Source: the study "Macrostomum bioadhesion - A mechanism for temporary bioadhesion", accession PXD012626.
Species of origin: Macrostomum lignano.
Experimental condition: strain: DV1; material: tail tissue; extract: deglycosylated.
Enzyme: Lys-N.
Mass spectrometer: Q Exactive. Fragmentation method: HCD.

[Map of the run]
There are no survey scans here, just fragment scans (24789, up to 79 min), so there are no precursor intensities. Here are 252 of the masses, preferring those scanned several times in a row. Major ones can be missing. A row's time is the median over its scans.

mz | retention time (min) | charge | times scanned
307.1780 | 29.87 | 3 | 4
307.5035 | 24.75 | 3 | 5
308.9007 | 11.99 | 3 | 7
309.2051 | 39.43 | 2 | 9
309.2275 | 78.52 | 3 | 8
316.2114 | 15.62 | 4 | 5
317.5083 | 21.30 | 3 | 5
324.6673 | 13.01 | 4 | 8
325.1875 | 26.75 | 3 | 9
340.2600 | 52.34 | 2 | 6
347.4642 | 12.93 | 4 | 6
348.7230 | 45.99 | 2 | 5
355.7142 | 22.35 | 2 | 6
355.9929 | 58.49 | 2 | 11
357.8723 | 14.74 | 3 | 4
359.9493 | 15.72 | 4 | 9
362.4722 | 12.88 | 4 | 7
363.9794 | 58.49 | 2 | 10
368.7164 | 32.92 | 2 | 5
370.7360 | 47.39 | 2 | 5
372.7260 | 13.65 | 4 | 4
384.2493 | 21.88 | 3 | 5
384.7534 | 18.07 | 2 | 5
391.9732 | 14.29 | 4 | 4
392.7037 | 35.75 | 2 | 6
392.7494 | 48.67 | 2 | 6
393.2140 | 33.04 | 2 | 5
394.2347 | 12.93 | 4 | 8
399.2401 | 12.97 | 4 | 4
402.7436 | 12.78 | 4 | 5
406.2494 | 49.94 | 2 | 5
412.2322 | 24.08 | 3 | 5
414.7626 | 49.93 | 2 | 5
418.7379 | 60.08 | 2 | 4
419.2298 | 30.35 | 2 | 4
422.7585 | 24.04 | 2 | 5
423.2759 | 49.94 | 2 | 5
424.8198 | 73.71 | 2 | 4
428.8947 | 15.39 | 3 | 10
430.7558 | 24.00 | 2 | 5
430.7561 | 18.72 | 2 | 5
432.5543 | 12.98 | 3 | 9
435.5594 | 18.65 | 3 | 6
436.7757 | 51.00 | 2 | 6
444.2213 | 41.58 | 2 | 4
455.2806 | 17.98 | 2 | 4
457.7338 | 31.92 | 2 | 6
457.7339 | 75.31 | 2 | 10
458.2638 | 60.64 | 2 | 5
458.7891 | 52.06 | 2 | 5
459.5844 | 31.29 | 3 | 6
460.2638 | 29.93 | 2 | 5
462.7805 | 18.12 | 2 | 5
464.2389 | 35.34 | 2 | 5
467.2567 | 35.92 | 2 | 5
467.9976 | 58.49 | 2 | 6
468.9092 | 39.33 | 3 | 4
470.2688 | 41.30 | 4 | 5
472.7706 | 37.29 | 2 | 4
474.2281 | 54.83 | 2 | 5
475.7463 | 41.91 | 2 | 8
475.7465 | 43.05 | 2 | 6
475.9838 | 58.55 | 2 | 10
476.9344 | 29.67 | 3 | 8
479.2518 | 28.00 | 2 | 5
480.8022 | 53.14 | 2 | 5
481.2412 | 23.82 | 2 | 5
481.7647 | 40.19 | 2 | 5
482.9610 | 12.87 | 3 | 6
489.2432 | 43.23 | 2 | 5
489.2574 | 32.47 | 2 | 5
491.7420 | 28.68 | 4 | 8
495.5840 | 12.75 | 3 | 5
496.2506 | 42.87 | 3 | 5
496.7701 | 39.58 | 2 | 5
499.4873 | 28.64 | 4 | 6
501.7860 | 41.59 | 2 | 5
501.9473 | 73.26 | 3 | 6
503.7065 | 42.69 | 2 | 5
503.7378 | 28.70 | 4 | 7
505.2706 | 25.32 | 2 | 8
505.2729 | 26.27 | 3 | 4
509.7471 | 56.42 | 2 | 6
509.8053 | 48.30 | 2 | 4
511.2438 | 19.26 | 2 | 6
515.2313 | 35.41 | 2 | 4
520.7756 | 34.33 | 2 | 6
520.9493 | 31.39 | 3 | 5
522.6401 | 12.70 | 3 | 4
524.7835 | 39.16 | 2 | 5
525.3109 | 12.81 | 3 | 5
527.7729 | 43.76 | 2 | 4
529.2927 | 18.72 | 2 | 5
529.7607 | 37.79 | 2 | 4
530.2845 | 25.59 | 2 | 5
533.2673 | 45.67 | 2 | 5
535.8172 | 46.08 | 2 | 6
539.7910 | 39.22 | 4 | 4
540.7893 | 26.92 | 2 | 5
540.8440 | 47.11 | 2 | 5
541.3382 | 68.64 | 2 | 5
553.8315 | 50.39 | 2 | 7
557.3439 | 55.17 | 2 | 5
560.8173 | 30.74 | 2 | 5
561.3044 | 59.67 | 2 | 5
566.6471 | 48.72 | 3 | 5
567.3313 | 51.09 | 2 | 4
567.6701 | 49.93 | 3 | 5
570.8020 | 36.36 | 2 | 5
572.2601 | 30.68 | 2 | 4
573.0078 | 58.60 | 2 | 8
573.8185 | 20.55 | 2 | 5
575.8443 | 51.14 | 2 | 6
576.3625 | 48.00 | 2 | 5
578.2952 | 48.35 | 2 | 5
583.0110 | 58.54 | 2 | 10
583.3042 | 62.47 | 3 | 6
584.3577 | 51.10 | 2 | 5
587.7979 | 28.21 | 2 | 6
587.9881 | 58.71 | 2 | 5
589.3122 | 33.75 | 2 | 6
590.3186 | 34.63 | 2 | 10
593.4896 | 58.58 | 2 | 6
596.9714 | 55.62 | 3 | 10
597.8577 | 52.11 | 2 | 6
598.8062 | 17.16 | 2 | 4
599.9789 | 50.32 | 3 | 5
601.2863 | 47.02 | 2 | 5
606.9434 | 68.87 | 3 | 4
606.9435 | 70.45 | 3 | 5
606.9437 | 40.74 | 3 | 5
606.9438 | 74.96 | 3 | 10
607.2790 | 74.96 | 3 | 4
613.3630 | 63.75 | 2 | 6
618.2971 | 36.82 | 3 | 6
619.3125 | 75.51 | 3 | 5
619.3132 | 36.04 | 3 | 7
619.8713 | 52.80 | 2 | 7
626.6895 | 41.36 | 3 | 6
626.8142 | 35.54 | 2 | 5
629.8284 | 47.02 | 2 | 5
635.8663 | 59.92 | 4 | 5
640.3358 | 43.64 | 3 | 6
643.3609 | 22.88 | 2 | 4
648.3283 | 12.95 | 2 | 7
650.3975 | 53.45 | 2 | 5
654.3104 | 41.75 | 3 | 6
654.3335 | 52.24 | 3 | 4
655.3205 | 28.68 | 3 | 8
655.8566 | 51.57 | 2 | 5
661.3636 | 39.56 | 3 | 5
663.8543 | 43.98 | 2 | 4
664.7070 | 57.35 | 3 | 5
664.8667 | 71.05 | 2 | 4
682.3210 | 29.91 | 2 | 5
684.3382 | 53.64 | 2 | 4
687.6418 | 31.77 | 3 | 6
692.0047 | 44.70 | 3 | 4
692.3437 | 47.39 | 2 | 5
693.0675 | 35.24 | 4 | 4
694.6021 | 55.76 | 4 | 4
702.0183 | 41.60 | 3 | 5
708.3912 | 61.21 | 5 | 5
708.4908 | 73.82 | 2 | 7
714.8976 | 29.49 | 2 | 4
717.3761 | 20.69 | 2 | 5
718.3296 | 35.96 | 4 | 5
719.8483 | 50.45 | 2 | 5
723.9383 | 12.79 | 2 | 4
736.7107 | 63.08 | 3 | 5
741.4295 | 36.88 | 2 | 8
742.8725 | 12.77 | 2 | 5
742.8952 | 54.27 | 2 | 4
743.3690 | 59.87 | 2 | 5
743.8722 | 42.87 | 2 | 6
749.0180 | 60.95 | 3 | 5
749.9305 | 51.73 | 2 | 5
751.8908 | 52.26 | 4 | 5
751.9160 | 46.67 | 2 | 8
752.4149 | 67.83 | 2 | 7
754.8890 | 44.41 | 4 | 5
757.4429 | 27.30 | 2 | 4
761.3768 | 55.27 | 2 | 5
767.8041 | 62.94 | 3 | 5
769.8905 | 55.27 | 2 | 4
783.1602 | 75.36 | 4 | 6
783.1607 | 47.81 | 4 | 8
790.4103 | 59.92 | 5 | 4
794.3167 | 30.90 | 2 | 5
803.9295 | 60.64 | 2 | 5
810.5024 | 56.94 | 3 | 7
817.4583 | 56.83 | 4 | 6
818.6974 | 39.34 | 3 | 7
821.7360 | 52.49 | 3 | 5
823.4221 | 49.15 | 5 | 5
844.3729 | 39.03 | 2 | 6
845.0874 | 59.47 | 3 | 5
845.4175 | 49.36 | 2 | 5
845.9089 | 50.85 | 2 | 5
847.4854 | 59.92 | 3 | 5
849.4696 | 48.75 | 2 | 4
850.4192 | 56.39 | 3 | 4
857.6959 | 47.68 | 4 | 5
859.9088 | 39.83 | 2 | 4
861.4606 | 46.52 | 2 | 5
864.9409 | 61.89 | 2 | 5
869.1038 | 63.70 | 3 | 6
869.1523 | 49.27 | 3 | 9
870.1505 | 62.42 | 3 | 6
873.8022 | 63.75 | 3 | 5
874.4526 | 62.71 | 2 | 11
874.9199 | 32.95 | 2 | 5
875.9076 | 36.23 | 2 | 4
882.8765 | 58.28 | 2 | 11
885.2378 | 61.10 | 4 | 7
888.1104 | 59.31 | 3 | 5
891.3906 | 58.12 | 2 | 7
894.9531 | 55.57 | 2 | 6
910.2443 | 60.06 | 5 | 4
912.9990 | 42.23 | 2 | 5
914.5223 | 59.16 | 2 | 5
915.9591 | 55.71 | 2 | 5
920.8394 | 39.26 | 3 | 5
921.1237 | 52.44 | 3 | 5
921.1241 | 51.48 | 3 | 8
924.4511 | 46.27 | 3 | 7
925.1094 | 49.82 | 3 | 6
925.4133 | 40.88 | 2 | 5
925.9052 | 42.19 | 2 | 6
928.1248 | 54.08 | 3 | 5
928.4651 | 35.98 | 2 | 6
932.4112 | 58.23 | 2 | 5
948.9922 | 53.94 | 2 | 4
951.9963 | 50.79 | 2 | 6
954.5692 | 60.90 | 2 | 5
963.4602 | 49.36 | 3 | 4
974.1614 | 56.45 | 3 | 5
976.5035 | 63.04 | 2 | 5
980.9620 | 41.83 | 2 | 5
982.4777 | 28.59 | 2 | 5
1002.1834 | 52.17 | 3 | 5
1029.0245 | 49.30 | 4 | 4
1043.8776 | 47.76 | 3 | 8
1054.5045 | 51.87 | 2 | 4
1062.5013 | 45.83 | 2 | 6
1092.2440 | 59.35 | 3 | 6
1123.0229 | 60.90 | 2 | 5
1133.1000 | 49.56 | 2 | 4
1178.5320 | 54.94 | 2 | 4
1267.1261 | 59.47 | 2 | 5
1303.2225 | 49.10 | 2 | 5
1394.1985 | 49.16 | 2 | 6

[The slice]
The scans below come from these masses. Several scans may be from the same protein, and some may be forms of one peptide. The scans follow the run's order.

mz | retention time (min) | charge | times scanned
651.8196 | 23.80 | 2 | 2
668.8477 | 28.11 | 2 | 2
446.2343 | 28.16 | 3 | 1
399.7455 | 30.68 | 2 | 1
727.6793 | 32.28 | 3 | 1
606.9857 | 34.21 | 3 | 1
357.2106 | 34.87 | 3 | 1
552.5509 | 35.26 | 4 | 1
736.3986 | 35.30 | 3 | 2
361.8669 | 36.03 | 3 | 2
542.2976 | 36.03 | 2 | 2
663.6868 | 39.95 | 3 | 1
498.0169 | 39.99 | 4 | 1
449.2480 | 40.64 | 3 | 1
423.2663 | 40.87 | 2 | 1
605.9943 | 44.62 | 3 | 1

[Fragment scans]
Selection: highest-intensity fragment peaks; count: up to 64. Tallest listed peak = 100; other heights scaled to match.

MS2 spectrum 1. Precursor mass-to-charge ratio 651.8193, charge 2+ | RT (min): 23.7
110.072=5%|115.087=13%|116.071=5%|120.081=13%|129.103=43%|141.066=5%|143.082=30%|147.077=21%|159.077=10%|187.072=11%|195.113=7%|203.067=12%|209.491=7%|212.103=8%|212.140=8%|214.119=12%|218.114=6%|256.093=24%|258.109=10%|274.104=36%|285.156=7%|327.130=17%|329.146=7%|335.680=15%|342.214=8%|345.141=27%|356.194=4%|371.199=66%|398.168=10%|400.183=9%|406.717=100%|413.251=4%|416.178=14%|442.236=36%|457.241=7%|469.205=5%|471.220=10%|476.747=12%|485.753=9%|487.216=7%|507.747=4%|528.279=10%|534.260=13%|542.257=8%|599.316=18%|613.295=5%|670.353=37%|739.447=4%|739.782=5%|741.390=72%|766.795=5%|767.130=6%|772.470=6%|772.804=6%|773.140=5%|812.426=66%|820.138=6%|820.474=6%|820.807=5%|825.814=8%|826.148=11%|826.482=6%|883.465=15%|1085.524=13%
Leading candidate: KAAADAAAAAASDAAG
Match confidence: 99%
Protein: 40S ribosomal protein S8 (BOX15_Mlig003328g1, A0A267G1U1)
Peak labels: AA-CO internal = 115.087, AS-H2O internal = 141.066, AA internal = 143.082, y2 = 147.077, AS internal = 159.077, AD internal = 187.072, SD internal = 203.067, AAA internal = 214.119, y3 = 218.114, ASD-H2O internal = 256.093, AAD internal = 258.109, ASD internal = 274.104, AAAA internal = 285.156, AAAD internal = 329.146, b8^2 = 335.680, b4 = 342.214, AASD internal = 345.141, b9^2 = 371.199, b10^2 = 406.717, b11^2 = 442.236, b5 = 457.241, b12-H2O^2 = 476.747, b12^2 = 485.753, b6 = 528.279, b13-H2O^2 = 534.260, b7 = 599.316, b8 = 670.353, b9 = 741.390, b10 = 812.426, b11 = 883.465, b13 = 1085.524

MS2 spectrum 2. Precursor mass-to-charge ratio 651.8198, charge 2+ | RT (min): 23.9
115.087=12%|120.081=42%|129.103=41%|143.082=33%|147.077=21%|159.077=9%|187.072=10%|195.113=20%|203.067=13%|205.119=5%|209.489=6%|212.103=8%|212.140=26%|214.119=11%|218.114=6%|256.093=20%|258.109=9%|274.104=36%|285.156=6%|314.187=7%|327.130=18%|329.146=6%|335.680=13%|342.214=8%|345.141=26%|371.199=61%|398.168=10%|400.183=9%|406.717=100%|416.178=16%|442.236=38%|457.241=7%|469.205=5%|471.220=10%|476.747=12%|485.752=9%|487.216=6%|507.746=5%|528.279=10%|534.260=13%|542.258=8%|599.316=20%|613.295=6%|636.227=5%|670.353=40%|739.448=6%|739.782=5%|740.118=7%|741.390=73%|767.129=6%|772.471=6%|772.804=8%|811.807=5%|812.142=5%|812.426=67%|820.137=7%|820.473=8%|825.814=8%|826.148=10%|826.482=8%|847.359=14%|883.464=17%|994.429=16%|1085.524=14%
Same precursor as scan 1 and at about the same time. Shared peaks include scan 1's b10, b10^2, b11, b11^2, b12^2, b13, y2 and y3.
Leading candidate: KAAADAAAAAASDAAG
Match confidence: 99%
Protein: 40S ribosomal protein S8 (BOX15_Mlig003328g1, A0A267G1U1)
Peak labels: AA-CO internal = 115.087, AA internal = 143.082, y2 = 147.077, AS internal = 159.077, AD internal = 187.072, SD internal = 203.067, AAA internal = 214.119, y3 = 218.114, ASD-H2O internal = 256.093, AAD internal = 258.109, ASD internal = 274.104, AAAA internal = 285.156, AAAD internal = 329.146, b8^2 = 335.680, b4 = 342.214, AASD internal = 345.141, b9^2 = 371.199, b10^2 = 406.717, b11^2 = 442.236, b5 = 457.241, b12-H2O^2 = 476.747, b12^2 = 485.752, b6 = 528.279, b13-H2O^2 = 534.260, b7 = 599.316, b8 = 670.353, b9 = 741.390, b10 = 812.426, b11 = 883.464, b13 = 1085.524

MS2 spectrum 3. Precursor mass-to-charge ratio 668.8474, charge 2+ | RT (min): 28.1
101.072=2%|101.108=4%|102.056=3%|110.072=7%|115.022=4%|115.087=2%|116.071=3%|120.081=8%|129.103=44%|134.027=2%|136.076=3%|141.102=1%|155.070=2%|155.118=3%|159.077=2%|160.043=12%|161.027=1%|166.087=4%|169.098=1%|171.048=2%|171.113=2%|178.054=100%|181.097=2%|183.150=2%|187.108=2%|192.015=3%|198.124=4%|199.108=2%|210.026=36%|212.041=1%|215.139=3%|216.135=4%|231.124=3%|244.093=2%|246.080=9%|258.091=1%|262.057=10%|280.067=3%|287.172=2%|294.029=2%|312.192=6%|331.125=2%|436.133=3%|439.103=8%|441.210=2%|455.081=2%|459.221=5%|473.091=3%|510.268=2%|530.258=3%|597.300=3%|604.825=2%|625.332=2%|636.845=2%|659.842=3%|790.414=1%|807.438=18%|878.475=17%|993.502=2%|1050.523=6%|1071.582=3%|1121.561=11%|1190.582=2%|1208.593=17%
Leading candidate: KSAGDAPLSFTRS
Match confidence: 99%
Protein: 40S ribosomal protein S8 (BOX15_Mlig003328g1, A0A267G1U1)
Peak labels: a1 = 101.108, F immonium = 120.081, b2-H2O = 198.124, b2-NH3 = 199.108, b2 = 216.135, AGD internal = 244.093, b3 = 287.172, SAGD internal = 331.125, b5-H2O = 441.210, b5 = 459.221, y4 = 510.268, b6 = 530.258, y5 = 597.300, precursor-H2O^2 = 659.842, y7-NH3 = 790.414, y7 = 807.438, y8 = 878.475, y9 = 993.502, y10 = 1050.523, y11 = 1121.561, y12-H2O = 1190.582, y12 = 1208.593

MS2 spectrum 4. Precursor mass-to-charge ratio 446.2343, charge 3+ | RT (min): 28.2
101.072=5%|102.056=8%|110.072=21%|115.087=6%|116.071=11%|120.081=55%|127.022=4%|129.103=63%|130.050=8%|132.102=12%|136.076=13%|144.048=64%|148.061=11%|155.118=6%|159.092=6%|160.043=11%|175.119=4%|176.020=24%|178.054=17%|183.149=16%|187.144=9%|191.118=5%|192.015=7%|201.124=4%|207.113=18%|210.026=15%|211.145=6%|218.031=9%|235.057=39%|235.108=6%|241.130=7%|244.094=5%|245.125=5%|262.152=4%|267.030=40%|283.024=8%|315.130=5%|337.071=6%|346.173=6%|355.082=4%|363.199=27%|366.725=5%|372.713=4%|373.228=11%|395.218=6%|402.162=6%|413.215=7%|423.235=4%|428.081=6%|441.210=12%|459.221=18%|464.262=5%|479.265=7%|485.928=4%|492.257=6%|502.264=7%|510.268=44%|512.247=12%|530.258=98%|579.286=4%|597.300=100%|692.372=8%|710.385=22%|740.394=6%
The same neutral mass as scan 3, in a different charge state and at about the same time. The peaks in common include scan 3's b5, b6, y4 and y5.
Leading candidate: KSAGDAPLSFTRS
Match confidence: 99%
Protein: 40S ribosomal protein S8 (BOX15_Mlig003328g1, A0A267G1U1)
Peak labels: F immonium = 120.081, PL-CO internal = 183.149, LS internal = 201.124, SF-CO internal = 207.113, PL internal = 211.145, SF internal = 235.108, AGD internal = 244.094, y2-NH3 = 245.125, y2 = 262.152, AGDA internal = 315.130, y3-NH3 = 346.173, y3 = 363.199, y7-H2O^2 = 395.218, b5-H2O = 441.210, b5 = 459.221, y4-H2O = 492.257, a6 = 502.264, y4 = 510.268, b6-H2O = 512.247, b6 = 530.258, y5-H2O = 579.286, y5 = 597.300, y6-H2O = 692.372, y6 = 710.385, b8 = 740.394

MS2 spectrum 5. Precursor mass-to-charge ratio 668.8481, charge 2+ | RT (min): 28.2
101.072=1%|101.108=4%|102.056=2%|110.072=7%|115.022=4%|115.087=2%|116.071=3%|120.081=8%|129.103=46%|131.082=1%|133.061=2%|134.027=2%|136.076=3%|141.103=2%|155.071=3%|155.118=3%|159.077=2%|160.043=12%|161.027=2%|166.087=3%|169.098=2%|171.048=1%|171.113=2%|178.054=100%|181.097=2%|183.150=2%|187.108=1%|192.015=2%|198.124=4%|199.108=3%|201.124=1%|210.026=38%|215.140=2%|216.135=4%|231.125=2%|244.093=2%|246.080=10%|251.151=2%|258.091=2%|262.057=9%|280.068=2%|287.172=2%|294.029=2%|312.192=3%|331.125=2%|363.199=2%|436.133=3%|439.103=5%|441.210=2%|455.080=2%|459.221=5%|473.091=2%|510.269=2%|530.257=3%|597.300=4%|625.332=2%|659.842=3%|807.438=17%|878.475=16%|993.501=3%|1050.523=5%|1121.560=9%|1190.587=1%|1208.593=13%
Same neutral mass as scan 4, in a different charge state and at about the same time. Recurring here: scan 4's b5, b6, y3, y4 and y5.
Leading candidate: KSAGDAPLSFTRS
Match confidence: 99%
Protein: 40S ribosomal protein S8 (BOX15_Mlig003328g1, A0A267G1U1)
Peak labels: a1 = 101.108, F immonium = 120.081, b2-H2O = 198.124, b2-NH3 = 199.108, b2 = 216.135, AGD internal = 244.093, b3 = 287.172, SAGD internal = 331.125, y3 = 363.199, b5-H2O = 441.210, b5 = 459.221, y4 = 510.269, b6 = 530.257, y5 = 597.300, precursor-H2O^2 = 659.842, y7 = 807.438, y8 = 878.475, y9 = 993.501, y10 = 1050.523, y11 = 1121.560, y12-H2O = 1190.587, y12 = 1208.593

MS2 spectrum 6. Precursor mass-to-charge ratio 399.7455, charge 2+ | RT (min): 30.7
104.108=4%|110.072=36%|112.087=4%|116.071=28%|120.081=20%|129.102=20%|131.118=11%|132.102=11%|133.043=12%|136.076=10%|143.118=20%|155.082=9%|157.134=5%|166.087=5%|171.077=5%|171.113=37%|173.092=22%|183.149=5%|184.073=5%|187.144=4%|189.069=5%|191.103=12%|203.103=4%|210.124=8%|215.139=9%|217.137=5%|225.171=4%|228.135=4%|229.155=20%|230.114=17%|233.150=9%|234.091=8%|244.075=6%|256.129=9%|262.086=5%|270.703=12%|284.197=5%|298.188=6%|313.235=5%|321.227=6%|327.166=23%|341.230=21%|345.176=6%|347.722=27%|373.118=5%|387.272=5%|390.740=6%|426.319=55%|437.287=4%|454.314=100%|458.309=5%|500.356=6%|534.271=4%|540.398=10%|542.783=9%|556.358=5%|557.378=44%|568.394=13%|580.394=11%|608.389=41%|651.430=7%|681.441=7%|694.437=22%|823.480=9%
Leading candidate: RIALPGTA
Match confidence: 70%
Other candidates: something else [30%]
Protein: 40S ribosomal protein S8 (BOX15_Mlig003328g1, A0A267G1U1), if the peptide is right
Peak labels: R-NH3 immonium = 112.087, y2-H2O = 173.092, y2 = 191.103, y3-H2O = 230.114, PGT internal = 256.129, a3 = 313.235, y4-H2O = 327.166, b3 = 341.230, y4 = 345.176, precursor-H2O^2 = 390.740, a4 = 426.319, b4-NH3 = 437.287, b4 = 454.314, a6 = 580.394, b6 = 608.389

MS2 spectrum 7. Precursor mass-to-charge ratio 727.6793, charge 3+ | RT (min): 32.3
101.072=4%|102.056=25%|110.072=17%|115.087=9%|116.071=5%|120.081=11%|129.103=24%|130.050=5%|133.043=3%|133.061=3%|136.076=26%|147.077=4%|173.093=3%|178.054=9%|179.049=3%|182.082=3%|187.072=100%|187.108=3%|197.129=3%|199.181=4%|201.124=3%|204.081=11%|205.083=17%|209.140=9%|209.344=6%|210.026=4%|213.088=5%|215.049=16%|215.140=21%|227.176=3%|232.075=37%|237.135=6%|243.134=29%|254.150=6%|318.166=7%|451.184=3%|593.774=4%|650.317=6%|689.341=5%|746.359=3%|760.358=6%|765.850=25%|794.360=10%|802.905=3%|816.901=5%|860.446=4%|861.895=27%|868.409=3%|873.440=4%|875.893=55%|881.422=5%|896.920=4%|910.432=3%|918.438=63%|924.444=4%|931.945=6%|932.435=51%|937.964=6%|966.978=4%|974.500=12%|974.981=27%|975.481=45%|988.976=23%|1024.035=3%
Leading candidate: AC[Carbamidomethyl]ITSRPGQC[Carbamidomethyl]GRADGYILEG
Match confidence: 45%
Other candidates: AC[Carbamidomethyl]LTSRPGQC[Carbamidomethyl]GRADGYILEG [45%]
Mass alone cannot separate the I and L versions.
Protein: 40S ribosomal protein S8 (BOX15_Mlig003328g1, A0A267G1U1)
Peak labels (first sequence): Q immonium = 101.072, E immonium = 102.056, C(cam) immonium = 133.043, Y immonium = 136.076, y2-H2O = 187.072, IT-H2O internal = 197.129, IL-CO internal = 199.181, a2 = 204.081, y2 = 205.083, IT internal = 215.140, IL internal = 227.176, b2 = 232.075, LE internal = 243.134, y3 = 318.166, b6 = 689.341, b14^2 = 765.850, b15^2 = 794.360, y16^2 = 868.409, b16^2 = 875.893, y17-NH3^2 = 910.432, b17^2 = 932.435, y18^2 = 975.481, b18^2 = 988.976

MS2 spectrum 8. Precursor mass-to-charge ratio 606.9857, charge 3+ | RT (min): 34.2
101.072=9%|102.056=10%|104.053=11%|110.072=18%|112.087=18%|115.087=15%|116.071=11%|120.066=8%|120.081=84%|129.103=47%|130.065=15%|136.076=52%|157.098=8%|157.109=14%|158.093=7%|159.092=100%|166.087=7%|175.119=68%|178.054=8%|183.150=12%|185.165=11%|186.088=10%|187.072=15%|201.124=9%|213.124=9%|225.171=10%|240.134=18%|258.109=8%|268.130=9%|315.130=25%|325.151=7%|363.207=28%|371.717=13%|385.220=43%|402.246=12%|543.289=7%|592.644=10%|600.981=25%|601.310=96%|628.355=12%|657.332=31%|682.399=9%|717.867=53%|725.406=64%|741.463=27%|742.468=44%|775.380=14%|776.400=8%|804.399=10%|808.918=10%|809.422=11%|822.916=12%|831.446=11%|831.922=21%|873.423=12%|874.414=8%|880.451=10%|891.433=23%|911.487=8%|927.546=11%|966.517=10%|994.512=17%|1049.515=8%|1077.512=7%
Leading candidate: RLDTGNFSWPSRGVAR
Match confidence: 99%
Protein: 40S ribosomal protein S8 (BOX15_Mlig003328g1, A0A267G1U1)
Peak labels: R-NH3 immonium = 112.087, F immonium = 120.081, GV-CO internal = 129.103, GV internal = 157.098, y1-H2O = 157.109, y1-NH3 = 158.093, W immonium = 159.092, y1 = 175.119, y7-NH3^2 = 363.207, y7^2 = 371.717, b3 = 385.220, y4 = 402.246, b5 = 543.289, precursor-H2O^3 = 600.981, precursor-NH3^3 = 601.310, y6-NH3 = 628.355, b6 = 657.332, y13^2 = 717.867, y7-NH3 = 725.406, y14^2 = 775.380, b7 = 804.399, b15^2 = 822.916, y15^2 = 831.922, b8-H2O = 873.423, b8-NH3 = 874.414, b8 = 891.433, y8-NH3 = 911.487, a9 = 1049.515, b9 = 1077.512

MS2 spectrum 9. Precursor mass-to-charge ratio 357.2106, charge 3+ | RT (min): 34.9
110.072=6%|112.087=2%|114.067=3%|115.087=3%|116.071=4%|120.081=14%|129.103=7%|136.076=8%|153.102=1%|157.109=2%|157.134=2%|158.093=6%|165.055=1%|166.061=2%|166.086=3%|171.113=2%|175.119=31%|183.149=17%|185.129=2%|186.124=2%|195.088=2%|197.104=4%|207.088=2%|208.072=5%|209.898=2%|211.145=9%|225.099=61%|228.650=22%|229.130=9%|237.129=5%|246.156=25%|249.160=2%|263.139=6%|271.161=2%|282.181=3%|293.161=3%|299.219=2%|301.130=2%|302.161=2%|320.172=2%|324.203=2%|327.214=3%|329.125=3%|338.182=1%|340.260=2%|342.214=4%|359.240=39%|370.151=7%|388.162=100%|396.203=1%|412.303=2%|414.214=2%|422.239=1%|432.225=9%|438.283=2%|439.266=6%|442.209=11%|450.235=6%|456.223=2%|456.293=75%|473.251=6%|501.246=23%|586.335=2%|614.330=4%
Leading candidate: SHYLLPLAR
Match confidence: 99%
Protein: 40S ribosomal protein S8 (BOX15_Mlig003328g1, A0A267G1U1)
Peak labels: H immonium = 110.072, R-NH3 immonium = 112.087, Y immonium = 136.076, y1-H2O = 157.109, LA-CO internal = 157.134, y1-NH3 = 158.093, y1 = 175.119, LP-CO internal = 183.149, LA internal = 185.129, a2 = 197.104, b2-H2O = 207.088, LP internal = 211.145, b2 = 225.099, y4^2 = 228.650, y2-NH3 = 229.130, y2 = 246.156, PLA internal = 282.181, HY internal = 301.130, y3-NH3 = 342.214, y3 = 359.240, b3-H2O = 370.151, b3 = 388.162, HYL internal = 414.214, y4-H2O = 438.283, y4-NH3 = 439.266, y4 = 456.293, a4 = 473.251, b4 = 501.246, a5 = 586.335, b5 = 614.330

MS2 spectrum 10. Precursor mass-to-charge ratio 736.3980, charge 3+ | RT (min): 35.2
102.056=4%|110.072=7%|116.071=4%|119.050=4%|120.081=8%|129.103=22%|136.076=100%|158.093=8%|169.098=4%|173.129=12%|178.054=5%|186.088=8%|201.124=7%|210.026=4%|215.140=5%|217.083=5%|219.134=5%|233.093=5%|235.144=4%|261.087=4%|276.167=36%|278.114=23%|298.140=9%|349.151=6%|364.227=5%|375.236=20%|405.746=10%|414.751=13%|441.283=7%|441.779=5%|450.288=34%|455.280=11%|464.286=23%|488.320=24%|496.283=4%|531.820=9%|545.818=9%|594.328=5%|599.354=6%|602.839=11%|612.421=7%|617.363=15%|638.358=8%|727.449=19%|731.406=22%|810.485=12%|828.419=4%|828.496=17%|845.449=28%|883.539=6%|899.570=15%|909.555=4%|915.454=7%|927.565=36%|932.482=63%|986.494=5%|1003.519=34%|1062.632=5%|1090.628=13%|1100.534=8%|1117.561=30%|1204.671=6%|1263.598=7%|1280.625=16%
Leading candidate: KTRIIDTVYNASNNELVRT
Match confidence: 99%
Protein: 40S ribosomal protein S8 (BOX15_Mlig003328g1, A0A267G1U1)
Peak labels: y1-H2O = 102.056, Y immonium = 136.076, NA-CO internal = 158.093, TV-CO internal = 173.129, NA internal = 186.088, TV internal = 201.124, DT internal = 217.083, y2 = 276.167, YN internal = 278.114, YNA internal = 349.151, b6^2 = 364.227, y3 = 375.236, b7-H2O^2 = 405.746, b7^2 = 414.751, b8-H2O^2 = 455.280, b8^2 = 464.286, y4 = 488.320, b9^2 = 545.818, b10-NH3^2 = 594.328, y5-H2O = 599.354, b10^2 = 602.839, b5 = 612.421, y5 = 617.363, b11^2 = 638.358, b6 = 727.449, y6 = 731.406, b7-H2O = 810.485, y7-NH3 = 828.419, b7 = 828.496, y7 = 845.449, a8 = 899.570, b8-H2O = 909.555, y8-NH3 = 915.454, b8 = 927.565, y8 = 932.482, y9-NH3 = 986.494, y9 = 1003.519, a9 = 1062.632, b9 = 1090.628, y10-NH3 = 1100.534, y10 = 1117.561, b10 = 1204.671, y11-NH3 = 1263.598, y11 = 1280.625

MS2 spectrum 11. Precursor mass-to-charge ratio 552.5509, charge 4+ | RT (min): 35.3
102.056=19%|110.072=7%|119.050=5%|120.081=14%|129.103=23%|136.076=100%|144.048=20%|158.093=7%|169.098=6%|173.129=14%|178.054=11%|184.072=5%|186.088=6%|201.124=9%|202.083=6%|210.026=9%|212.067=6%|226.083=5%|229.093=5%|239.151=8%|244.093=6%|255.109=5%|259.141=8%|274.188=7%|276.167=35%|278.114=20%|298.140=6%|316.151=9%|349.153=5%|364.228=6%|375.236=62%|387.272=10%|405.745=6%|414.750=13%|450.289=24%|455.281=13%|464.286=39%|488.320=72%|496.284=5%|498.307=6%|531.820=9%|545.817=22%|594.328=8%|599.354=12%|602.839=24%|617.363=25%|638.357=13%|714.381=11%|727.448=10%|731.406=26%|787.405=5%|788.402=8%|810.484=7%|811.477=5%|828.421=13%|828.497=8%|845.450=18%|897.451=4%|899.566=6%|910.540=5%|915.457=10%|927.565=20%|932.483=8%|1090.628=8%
Same neutral mass as scan 10, in a different charge state and at about the same time. Recurring here: that scan's b11^2, y2, y3, y4, y5, y6, y7 and y8.
Leading candidate: KTRIIDTVYNASNNELVRT
Match confidence: 99%
Protein: 40S ribosomal protein S8 (BOX15_Mlig003328g1, A0A267G1U1)
Peak labels: y1-H2O = 102.056, Y immonium = 136.076, NA-CO internal = 158.093, TV-CO internal = 173.129, SN-H2O internal = 184.072, NA internal = 186.088, TV internal = 201.124, SN internal = 202.083, NE-H2O internal = 226.083, NN internal = 229.093, NE internal = 244.093, y2-NH3 = 259.141, y2 = 276.167, YN internal = 278.114, DTV-H2O internal = 298.140, DTV internal = 316.151, YNA internal = 349.153, b6^2 = 364.228, y3 = 375.236, b7-H2O^2 = 405.745, b7^2 = 414.750, b8-H2O^2 = 455.281, b8^2 = 464.286, y4 = 488.320, RIID internal = 498.307, b9^2 = 545.817, b10-NH3^2 = 594.328, y5-H2O = 599.354, b10^2 = 602.839, y5 = 617.363, b11^2 = 638.357, y6-NH3 = 714.381, b6 = 727.448, y6 = 731.406, b14-NH3^2 = 787.405, b7-H2O = 810.484, b7-NH3 = 811.477, y7-NH3 = 828.421, b7 = 828.497, y7 = 845.450, a8 = 899.566, b8-NH3 = 910.540, y8-NH3 = 915.457, b8 = 927.565, y8 = 932.483, b9 = 1090.628

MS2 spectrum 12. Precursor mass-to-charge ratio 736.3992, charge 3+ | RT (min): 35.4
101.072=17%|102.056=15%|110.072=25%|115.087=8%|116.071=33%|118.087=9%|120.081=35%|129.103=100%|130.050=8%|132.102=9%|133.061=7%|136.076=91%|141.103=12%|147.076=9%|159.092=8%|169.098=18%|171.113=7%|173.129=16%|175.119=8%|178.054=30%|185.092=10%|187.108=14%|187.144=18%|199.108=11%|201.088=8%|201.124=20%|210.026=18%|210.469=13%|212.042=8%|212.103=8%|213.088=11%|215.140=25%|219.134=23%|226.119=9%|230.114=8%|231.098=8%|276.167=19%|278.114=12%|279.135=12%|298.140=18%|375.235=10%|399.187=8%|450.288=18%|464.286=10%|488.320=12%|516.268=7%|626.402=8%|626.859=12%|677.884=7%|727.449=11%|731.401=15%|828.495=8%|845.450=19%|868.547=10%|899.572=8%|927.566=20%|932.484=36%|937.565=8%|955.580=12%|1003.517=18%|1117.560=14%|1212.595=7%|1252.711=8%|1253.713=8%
The same neutral mass as scan 11, in a different charge state and at about the same time. Shared peaks include that scan's b8, b8^2, y2, y3, y4, y6, y7 and y8.
Leading candidate: KTRIIDTVYNASNNELVRT
Match confidence: 99%
Protein: 40S ribosomal protein S8 (BOX15_Mlig003328g1, A0A267G1U1)
Peak labels: y1-H2O = 102.056, Y immonium = 136.076, y2 = 276.167, y3 = 375.235, b8^2 = 464.286, y4 = 488.320, b6 = 727.449, y6 = 731.401, b7 = 828.495, y7 = 845.450, a8 = 899.572, b8 = 927.566, y8 = 932.484, y9 = 1003.517, y10 = 1117.560

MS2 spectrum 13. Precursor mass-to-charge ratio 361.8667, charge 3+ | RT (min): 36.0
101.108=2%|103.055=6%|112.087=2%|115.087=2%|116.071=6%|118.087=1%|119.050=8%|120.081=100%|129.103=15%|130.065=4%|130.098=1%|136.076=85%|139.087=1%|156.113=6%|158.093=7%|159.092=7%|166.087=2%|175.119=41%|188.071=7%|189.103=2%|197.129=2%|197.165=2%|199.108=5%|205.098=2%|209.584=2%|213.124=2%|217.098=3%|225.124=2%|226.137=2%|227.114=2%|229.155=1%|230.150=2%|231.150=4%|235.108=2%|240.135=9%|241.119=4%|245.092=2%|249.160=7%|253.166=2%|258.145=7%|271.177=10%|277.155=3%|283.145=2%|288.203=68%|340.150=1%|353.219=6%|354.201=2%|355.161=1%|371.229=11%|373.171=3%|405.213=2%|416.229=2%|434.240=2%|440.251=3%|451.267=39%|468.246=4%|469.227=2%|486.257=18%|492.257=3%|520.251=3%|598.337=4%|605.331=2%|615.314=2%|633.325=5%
Leading candidate: KELDFYLR
Match confidence: 99%
Protein: 40S ribosomal protein S8 (BOX15_Mlig003328g1, A0A267G1U1)
Peak labels: a1 = 101.108, R-NH3 immonium = 112.087, F immonium = 120.081, Y immonium = 136.076, y1-NH3 = 158.093, y1 = 175.119, y3^2 = 226.137, a2 = 230.150, b2-H2O = 240.135, b2-NH3 = 241.119, YL-CO internal = 249.160, b2 = 258.145, y2-NH3 = 271.177, YL internal = 277.155, y2 = 288.203, b3-H2O = 353.219, b3-NH3 = 354.201, b3 = 371.229, y6-NH3^2 = 405.213, y3-NH3 = 434.240, y3 = 451.267, b4-H2O = 468.246, b4-NH3 = 469.227, b4 = 486.257, y4 = 598.337, a5 = 605.331, b5-H2O = 615.314, b5 = 633.325

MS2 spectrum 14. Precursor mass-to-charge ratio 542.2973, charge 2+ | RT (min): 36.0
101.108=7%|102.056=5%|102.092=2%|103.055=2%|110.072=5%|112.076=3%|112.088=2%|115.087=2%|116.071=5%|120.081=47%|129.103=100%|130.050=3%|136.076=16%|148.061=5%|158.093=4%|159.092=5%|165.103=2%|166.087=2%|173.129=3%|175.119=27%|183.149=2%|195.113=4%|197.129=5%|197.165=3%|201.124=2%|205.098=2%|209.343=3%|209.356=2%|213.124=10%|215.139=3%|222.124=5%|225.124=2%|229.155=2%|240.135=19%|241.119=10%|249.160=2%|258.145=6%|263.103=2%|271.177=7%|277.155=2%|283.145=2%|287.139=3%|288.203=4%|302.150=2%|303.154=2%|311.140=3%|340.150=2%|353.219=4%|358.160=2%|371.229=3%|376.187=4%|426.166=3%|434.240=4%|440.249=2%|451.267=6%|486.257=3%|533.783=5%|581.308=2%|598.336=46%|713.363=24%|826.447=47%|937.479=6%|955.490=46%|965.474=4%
The same neutral mass as scan 13, in a different charge state and at about the same time. Shared peaks include that scan's b2, b3, b4, y1, y2, y3 and y4.
Leading candidate: KELDFYLR
Match confidence: 99%
Protein: 40S ribosomal protein S8 (BOX15_Mlig003328g1, A0A267G1U1)
Peak labels: a1 = 101.108, E immonium = 102.056, R-NH3 immonium = 112.088, F immonium = 120.081, Y immonium = 136.076, y1-NH3 = 158.093, y1 = 175.119, b2-H2O = 240.135, b2-NH3 = 241.119, YL-CO internal = 249.160, b2 = 258.145, DF internal = 263.103, y2-NH3 = 271.177, YL internal = 277.155, FY-CO internal = 283.145, y2 = 288.203, FY internal = 311.140, ELD-H2O internal = 340.150, b3-H2O = 353.219, ELD internal = 358.160, b3 = 371.229, LDF internal = 376.187, DFY internal = 426.166, y3-NH3 = 434.240, y3 = 451.267, b4 = 486.257, precursor-NH3^2 = 533.783, y4-NH3 = 581.308, y4 = 598.336, y5 = 713.363, y6 = 826.447, y7-H2O = 937.479, y7 = 955.490

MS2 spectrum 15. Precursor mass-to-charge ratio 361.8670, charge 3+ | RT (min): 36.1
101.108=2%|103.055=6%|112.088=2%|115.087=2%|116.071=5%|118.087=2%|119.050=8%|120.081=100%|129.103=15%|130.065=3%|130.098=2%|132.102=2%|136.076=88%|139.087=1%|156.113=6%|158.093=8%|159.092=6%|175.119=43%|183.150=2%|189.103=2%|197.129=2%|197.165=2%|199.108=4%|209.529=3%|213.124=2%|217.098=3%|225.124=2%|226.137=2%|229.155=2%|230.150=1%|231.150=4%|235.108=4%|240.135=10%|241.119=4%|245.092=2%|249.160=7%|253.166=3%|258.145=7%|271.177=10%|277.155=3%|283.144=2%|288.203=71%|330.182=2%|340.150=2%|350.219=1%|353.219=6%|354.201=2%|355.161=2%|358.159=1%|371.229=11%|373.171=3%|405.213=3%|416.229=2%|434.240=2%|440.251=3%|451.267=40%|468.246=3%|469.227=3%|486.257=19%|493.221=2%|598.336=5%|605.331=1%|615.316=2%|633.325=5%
The same neutral mass as scan 14, at another charge and at about the same time. Shared peaks include that scan's b2, b3, b4, y1, y2, y3 and y4.
Leading candidate: KELDFYLR
Match confidence: 99%
Protein: 40S ribosomal protein S8 (BOX15_Mlig003328g1, A0A267G1U1)
Peak labels: a1 = 101.108, R-NH3 immonium = 112.088, F immonium = 120.081, Y immonium = 136.076, y1-NH3 = 158.093, y1 = 175.119, y3^2 = 226.137, a2 = 230.150, b2-H2O = 240.135, b2-NH3 = 241.119, YL-CO internal = 249.160, b2 = 258.145, y2-NH3 = 271.177, YL internal = 277.155, y2 = 288.203, ELD-H2O internal = 340.150, b3-H2O = 353.219, b3-NH3 = 354.201, ELD internal = 358.159, b3 = 371.229, y6-NH3^2 = 405.213, y3-NH3 = 434.240, y3 = 451.267, b4-H2O = 468.246, b4-NH3 = 469.227, b4 = 486.257, y4 = 598.336, a5 = 605.331, b5-H2O = 615.316, b5 = 633.325

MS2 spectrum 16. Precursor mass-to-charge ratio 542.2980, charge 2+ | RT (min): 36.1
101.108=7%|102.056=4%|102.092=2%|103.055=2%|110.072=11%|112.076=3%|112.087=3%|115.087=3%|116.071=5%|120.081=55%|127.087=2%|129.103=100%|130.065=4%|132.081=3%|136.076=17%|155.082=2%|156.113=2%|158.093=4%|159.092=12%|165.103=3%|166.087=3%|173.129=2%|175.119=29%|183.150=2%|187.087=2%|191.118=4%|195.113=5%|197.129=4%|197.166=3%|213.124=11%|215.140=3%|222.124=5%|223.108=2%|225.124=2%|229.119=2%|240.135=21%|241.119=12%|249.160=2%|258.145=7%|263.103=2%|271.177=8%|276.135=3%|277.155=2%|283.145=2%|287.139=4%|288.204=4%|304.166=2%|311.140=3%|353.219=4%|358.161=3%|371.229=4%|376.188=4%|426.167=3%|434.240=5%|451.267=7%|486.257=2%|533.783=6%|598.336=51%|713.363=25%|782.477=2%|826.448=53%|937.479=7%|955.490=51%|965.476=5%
Same precursor as scan 14 and at about the same time. Recurring here: that scan's b4, y1, y2, y3, y4, y5, y6 and y7.
Leading candidate: KELDFYLR
Match confidence: 99%
Protein: 40S ribosomal protein S8 (BOX15_Mlig003328g1, A0A267G1U1)
Peak labels: a1 = 101.108, E immonium = 102.056, R-NH3 immonium = 112.087, F immonium = 120.081, Y immonium = 136.076, y1-NH3 = 158.093, y1 = 175.119, LD internal = 229.119, b2-H2O = 240.135, b2-NH3 = 241.119, YL-CO internal = 249.160, b2 = 258.145, DF internal = 263.103, y2-NH3 = 271.177, YL internal = 277.155, FY-CO internal = 283.145, y2 = 288.204, FY internal = 311.140, b3-H2O = 353.219, ELD internal = 358.161, b3 = 371.229, LDF internal = 376.188, DFY internal = 426.167, y3-NH3 = 434.240, y3 = 451.267, b4 = 486.257, precursor-NH3^2 = 533.783, y4 = 598.336, y5 = 713.363, y6 = 826.448, y7-H2O = 937.479, y7 = 955.490

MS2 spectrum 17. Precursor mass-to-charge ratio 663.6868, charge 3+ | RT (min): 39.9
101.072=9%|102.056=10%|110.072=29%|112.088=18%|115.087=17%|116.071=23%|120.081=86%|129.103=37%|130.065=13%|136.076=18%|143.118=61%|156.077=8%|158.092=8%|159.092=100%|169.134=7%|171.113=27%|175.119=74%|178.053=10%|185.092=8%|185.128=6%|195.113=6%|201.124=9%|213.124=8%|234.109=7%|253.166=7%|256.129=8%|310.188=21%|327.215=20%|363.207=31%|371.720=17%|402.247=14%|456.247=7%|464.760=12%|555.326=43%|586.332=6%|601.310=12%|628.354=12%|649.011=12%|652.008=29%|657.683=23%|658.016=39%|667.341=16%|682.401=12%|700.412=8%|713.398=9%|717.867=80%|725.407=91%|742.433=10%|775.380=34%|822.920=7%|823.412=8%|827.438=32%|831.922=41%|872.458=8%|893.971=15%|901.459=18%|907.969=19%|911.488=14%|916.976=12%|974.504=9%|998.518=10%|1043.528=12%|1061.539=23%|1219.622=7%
Compared with scan 8, the neutral mass is about 170.10 Da heavier. Shared peaks include scan 8's y1, y4, y7^2, y13^2, y14^2 and y15^2. Shifted by that mass: scan 8's b3 to 555.326 (b5 here), b5 to 713.398 (b7 here), b6 to 827.438 (b8 here), b7 to 974.504 (b9 here), b8 to 1061.539 (b10 here).
Leading candidate: GLRLDTGNFSWPSRGVAR
Match confidence: 99%
Protein: 40S ribosomal protein S8 (BOX15_Mlig003328g1, A0A267G1U1)
Peak labels: R-NH3 immonium = 112.088, F immonium = 120.081, a2 = 143.118, y1-NH3 = 158.092, W immonium = 159.092, b2 = 171.113, y1 = 175.119, PS internal = 185.092, b3-NH3 = 310.188, b3 = 327.215, y7-NH3^2 = 363.207, y7^2 = 371.720, y4 = 402.247, y8-NH3^2 = 456.247, y8^2 = 464.760, b5 = 555.326, y6-NH3 = 628.354, precursor-H2O^3 = 657.683, precursor-NH3^3 = 658.016, y12^2 = 667.341, b7 = 713.398, y13^2 = 717.867, y7-NH3 = 725.407, y7 = 742.433, y14^2 = 775.380, b15^2 = 822.920, y15-NH3^2 = 823.412, b8 = 827.438, y15^2 = 831.922, b16^2 = 872.458, y16-NH3^2 = 901.459, b17^2 = 907.969, y8-NH3 = 911.488, b9 = 974.504, y9-NH3 = 998.518, b10-H2O = 1043.528, b10 = 1061.539

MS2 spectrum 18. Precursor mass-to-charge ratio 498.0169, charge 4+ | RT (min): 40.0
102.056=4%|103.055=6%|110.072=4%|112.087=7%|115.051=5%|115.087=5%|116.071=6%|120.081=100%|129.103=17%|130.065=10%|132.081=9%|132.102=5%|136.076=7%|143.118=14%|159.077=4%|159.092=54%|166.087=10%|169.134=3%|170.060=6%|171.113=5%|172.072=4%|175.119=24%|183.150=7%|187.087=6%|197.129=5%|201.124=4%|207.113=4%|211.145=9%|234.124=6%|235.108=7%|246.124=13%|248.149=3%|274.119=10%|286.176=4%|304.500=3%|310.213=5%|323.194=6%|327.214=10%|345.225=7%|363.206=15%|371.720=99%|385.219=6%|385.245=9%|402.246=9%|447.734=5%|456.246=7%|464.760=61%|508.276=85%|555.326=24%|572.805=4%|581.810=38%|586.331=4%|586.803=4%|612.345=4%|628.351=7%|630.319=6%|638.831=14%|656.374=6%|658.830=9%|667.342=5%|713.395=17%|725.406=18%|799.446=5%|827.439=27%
The same neutral mass as scan 17, in a different charge state and at about the same time. The peaks in common include scan 17's b5, b7, b8, y1, y4, y7^2, y8^2 and y12^2.
Leading candidate: GLRLDTGNFSWPSRGVAR
Match confidence: 99%
Protein: 40S ribosomal protein S8 (BOX15_Mlig003328g1, A0A267G1U1)
Peak labels: R-NH3 immonium = 112.087, F immonium = 120.081, a2 = 143.118, TG internal = 159.077, W immonium = 159.092, b2 = 171.113, GN internal = 172.072, y1 = 175.119, FS-CO internal = 207.113, FS internal = 235.108, SW-CO internal = 246.124, y7^3 = 248.149, SW internal = 274.119, y6^2 = 323.194, b3 = 327.214, y3 = 345.225, y7-NH3^2 = 363.206, y7^2 = 371.720, y4-NH3 = 385.219, y4 = 402.246, y8-NH3^2 = 456.246, y8^2 = 464.760, y9^2 = 508.276, b5 = 555.326, y10-H2O^2 = 572.805, y10^2 = 581.810, y6-NH3 = 628.351, y11-NH3^2 = 630.319, y11^2 = 638.831, b6 = 656.374, y12-NH3^2 = 658.830, y12^2 = 667.342, b7 = 713.395, y7-NH3 = 725.406, a8 = 799.446, b8 = 827.439

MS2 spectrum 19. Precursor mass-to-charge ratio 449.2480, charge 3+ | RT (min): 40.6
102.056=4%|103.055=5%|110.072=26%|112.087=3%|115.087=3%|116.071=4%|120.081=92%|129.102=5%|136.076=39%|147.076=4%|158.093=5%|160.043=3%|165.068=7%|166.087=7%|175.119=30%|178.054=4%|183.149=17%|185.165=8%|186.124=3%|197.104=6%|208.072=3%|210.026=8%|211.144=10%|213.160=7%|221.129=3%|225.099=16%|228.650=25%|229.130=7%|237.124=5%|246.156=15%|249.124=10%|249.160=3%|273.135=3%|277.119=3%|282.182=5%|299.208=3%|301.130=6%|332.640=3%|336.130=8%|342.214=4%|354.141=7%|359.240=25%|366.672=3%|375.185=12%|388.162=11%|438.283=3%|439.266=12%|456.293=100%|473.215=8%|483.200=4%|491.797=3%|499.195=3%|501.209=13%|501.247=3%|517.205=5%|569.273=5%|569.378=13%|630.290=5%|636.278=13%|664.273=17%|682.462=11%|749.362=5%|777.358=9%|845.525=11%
Relative to scan 9, this peptide measures about 276.11 Da heavier. Shared peaks include that scan's y1, y2, y3, y4 and y4^2. Shifted by that mass: that scan's b2 to 501.209 (b4 here), b3 to 664.273 (b5 here), b4 to 777.358 (b6 here).
Leading candidate: FESHYLLPLAR
Match confidence: 99%
Protein: 40S ribosomal protein S8 (BOX15_Mlig003328g1, A0A267G1U1)
Peak labels: E immonium = 102.056, H immonium = 110.072, R-NH3 immonium = 112.087, F immonium = 120.081, Y immonium = 136.076, y1-NH3 = 158.093, y1 = 175.119, LP-CO internal = 183.149, SH-CO internal = 197.104, LP internal = 211.144, SH internal = 225.099, y4^2 = 228.650, y2-NH3 = 229.130, y2 = 246.156, a2 = 249.124, HY-CO internal = 273.135, b2 = 277.119, PLA internal = 282.182, HY internal = 301.130, b5^2 = 332.640, ESH-H2O internal = 336.130, y3-NH3 = 342.214, ESH internal = 354.141, y3 = 359.240, SHY internal = 388.162, y4-H2O = 438.283, y4-NH3 = 439.266, y4 = 456.293, a4 = 473.215, b4-H2O = 483.200, y8^2 = 491.797, b4 = 501.209, SHYL internal = 501.247, ESHY internal = 517.205, y5 = 569.378, a5 = 636.278, b5 = 664.273, y6 = 682.462, a6 = 749.362, b6 = 777.358, y7 = 845.525

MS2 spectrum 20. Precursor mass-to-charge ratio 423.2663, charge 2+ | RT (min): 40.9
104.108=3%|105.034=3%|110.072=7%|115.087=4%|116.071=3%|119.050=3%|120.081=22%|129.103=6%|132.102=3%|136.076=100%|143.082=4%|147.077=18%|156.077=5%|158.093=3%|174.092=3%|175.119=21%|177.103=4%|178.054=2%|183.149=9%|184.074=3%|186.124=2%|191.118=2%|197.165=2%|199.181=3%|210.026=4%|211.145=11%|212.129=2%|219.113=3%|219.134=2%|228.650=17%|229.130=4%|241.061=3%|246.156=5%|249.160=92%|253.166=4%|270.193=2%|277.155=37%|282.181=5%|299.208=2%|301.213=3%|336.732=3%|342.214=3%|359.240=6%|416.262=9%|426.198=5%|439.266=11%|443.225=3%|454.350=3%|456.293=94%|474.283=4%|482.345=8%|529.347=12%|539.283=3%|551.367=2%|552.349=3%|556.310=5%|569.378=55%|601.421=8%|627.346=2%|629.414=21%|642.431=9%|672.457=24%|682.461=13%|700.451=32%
Relative to scan 9, the neutral mass is about 224.09 Da lighter. Recurring here: scan 9's y1, y2, y3, y4 and y4^2. Moved by the same mass: that scan's b4 to 277.155 (b2 here).
Leading candidate: YLLPLAR
Match confidence: 99%
Protein: 40S ribosomal protein S8 (BOX15_Mlig003328g1, A0A267G1U1)
Peak labels: Y immonium = 136.076, y1-NH3 = 158.093, y1 = 175.119, LP-CO internal = 183.149, LP internal = 211.145, y4^2 = 228.650, y2-NH3 = 229.130, y2 = 246.156, a2 = 249.160, b2 = 277.155, PLA internal = 282.181, y3-NH3 = 342.214, y3 = 359.240, y4-NH3 = 439.266, y4 = 456.293, y5-NH3 = 552.349, y5 = 569.378, y6 = 682.461

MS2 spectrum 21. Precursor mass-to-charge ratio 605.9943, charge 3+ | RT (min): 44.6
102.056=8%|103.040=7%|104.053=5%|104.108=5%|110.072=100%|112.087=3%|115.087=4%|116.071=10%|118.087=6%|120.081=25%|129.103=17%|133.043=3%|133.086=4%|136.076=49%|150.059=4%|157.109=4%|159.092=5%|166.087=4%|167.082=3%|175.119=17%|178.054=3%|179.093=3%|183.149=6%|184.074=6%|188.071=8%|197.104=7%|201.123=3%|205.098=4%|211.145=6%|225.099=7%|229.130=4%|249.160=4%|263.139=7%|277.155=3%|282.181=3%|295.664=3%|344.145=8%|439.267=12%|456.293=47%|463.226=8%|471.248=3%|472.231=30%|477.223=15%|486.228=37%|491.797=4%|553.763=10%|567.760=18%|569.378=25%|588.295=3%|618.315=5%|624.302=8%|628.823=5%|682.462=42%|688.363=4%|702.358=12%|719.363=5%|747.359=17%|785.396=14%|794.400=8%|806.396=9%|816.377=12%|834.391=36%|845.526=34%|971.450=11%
Against scan 19, this peptide measures about 470.24 Da heavier. Recurring here: that scan's y1, y4, y5, y6, y7 and y8^2. Moved by the same mass, divided by the ion's charge: scan 19's b2 to 747.359 (b5 here), b4 to 971.450 (b7 here), b5^2 to 567.760 (b8^2 here).
Leading candidate: RQWFESHYLLPLAR
Match confidence: 99%
Protein: 40S ribosomal protein S8 (BOX15_Mlig003328g1, A0A267G1U1)
Peak labels: E immonium = 102.056, H immonium = 110.072, R-NH3 immonium = 112.087, F immonium = 120.081, Y immonium = 136.076, y1-H2O = 157.109, W immonium = 159.092, y1 = 175.119, LP-CO internal = 183.149, SH-CO internal = 197.104, LP internal = 211.145, SH internal = 225.099, y2-NH3 = 229.130, YL-CO internal = 249.160, YL internal = 277.155, PLA internal = 282.181, y4-NH3 = 439.267, y4 = 456.293, b3 = 471.248, b7-H2O^2 = 477.223, b7^2 = 486.228, y8^2 = 491.797, b8^2 = 567.760, y5 = 569.378, b4 = 618.315, b9^2 = 624.302, y6 = 682.462, a5 = 719.363, b5 = 747.359, a6 = 806.396, b6-H2O = 816.377, b6 = 834.391, y7 = 845.526, b7 = 971.450

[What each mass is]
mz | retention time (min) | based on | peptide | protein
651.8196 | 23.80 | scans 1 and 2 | KAAADAAAAAASDAAG | 40S ribosomal protein S8 (A0A267G1U1)
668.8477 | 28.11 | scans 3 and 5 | KSAGDAPLSFTRS | 40S ribosomal protein S8 (A0A267G1U1)
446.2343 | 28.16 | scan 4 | KSAGDAPLSFTRS | 40S ribosomal protein S8 (A0A267G1U1)
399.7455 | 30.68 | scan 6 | RIALPGTA (uncertain) | 40S ribosomal protein S8 (A0A267G1U1), if the peptide is right
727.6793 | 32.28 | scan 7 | AC[Carbamidomethyl]ITSRPGQC[Carbamidomethyl]GRADGYILEG (I or L uncertain) | 40S ribosomal protein S8 (A0A267G1U1)
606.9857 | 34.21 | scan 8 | RLDTGNFSWPSRGVAR | 40S ribosomal protein S8 (A0A267G1U1)
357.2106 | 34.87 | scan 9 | SHYLLPLAR | 40S ribosomal protein S8 (A0A267G1U1)
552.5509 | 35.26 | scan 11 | KTRIIDTVYNASNNELVRT | 40S ribosomal protein S8 (A0A267G1U1)
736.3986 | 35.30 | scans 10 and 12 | KTRIIDTVYNASNNELVRT | 40S ribosomal protein S8 (A0A267G1U1)
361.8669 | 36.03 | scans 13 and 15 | KELDFYLR | 40S ribosomal protein S8 (A0A267G1U1)
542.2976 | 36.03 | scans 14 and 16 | KELDFYLR | 40S ribosomal protein S8 (A0A267G1U1)
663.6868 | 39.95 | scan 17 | GLRLDTGNFSWPSRGVAR | 40S ribosomal protein S8 (A0A267G1U1)
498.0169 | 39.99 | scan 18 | GLRLDTGNFSWPSRGVAR | 40S ribosomal protein S8 (A0A267G1U1)
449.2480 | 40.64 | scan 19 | FESHYLLPLAR | 40S ribosomal protein S8 (A0A267G1U1)
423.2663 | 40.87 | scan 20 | YLLPLAR | 40S ribosomal protein S8 (A0A267G1U1)
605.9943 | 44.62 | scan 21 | RQWFESHYLLPLAR | 40S ribosomal protein S8 (A0A267G1U1)

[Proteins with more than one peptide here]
- Scans 1, 2, 3, 4, 5, 7, 8, 9, 10, 11, 12, 13, 14, 15, 16, 17, 18, 19, 20 and 21: 11 peptides of 40S ribosomal protein S8 (BOX15_Mlig003328g1, A0A267G1U1). These scans cover residues 58-94, 111-124, 131-146, 155-167 and 198-225 of its 233 residues. Scan 6 may belong here too.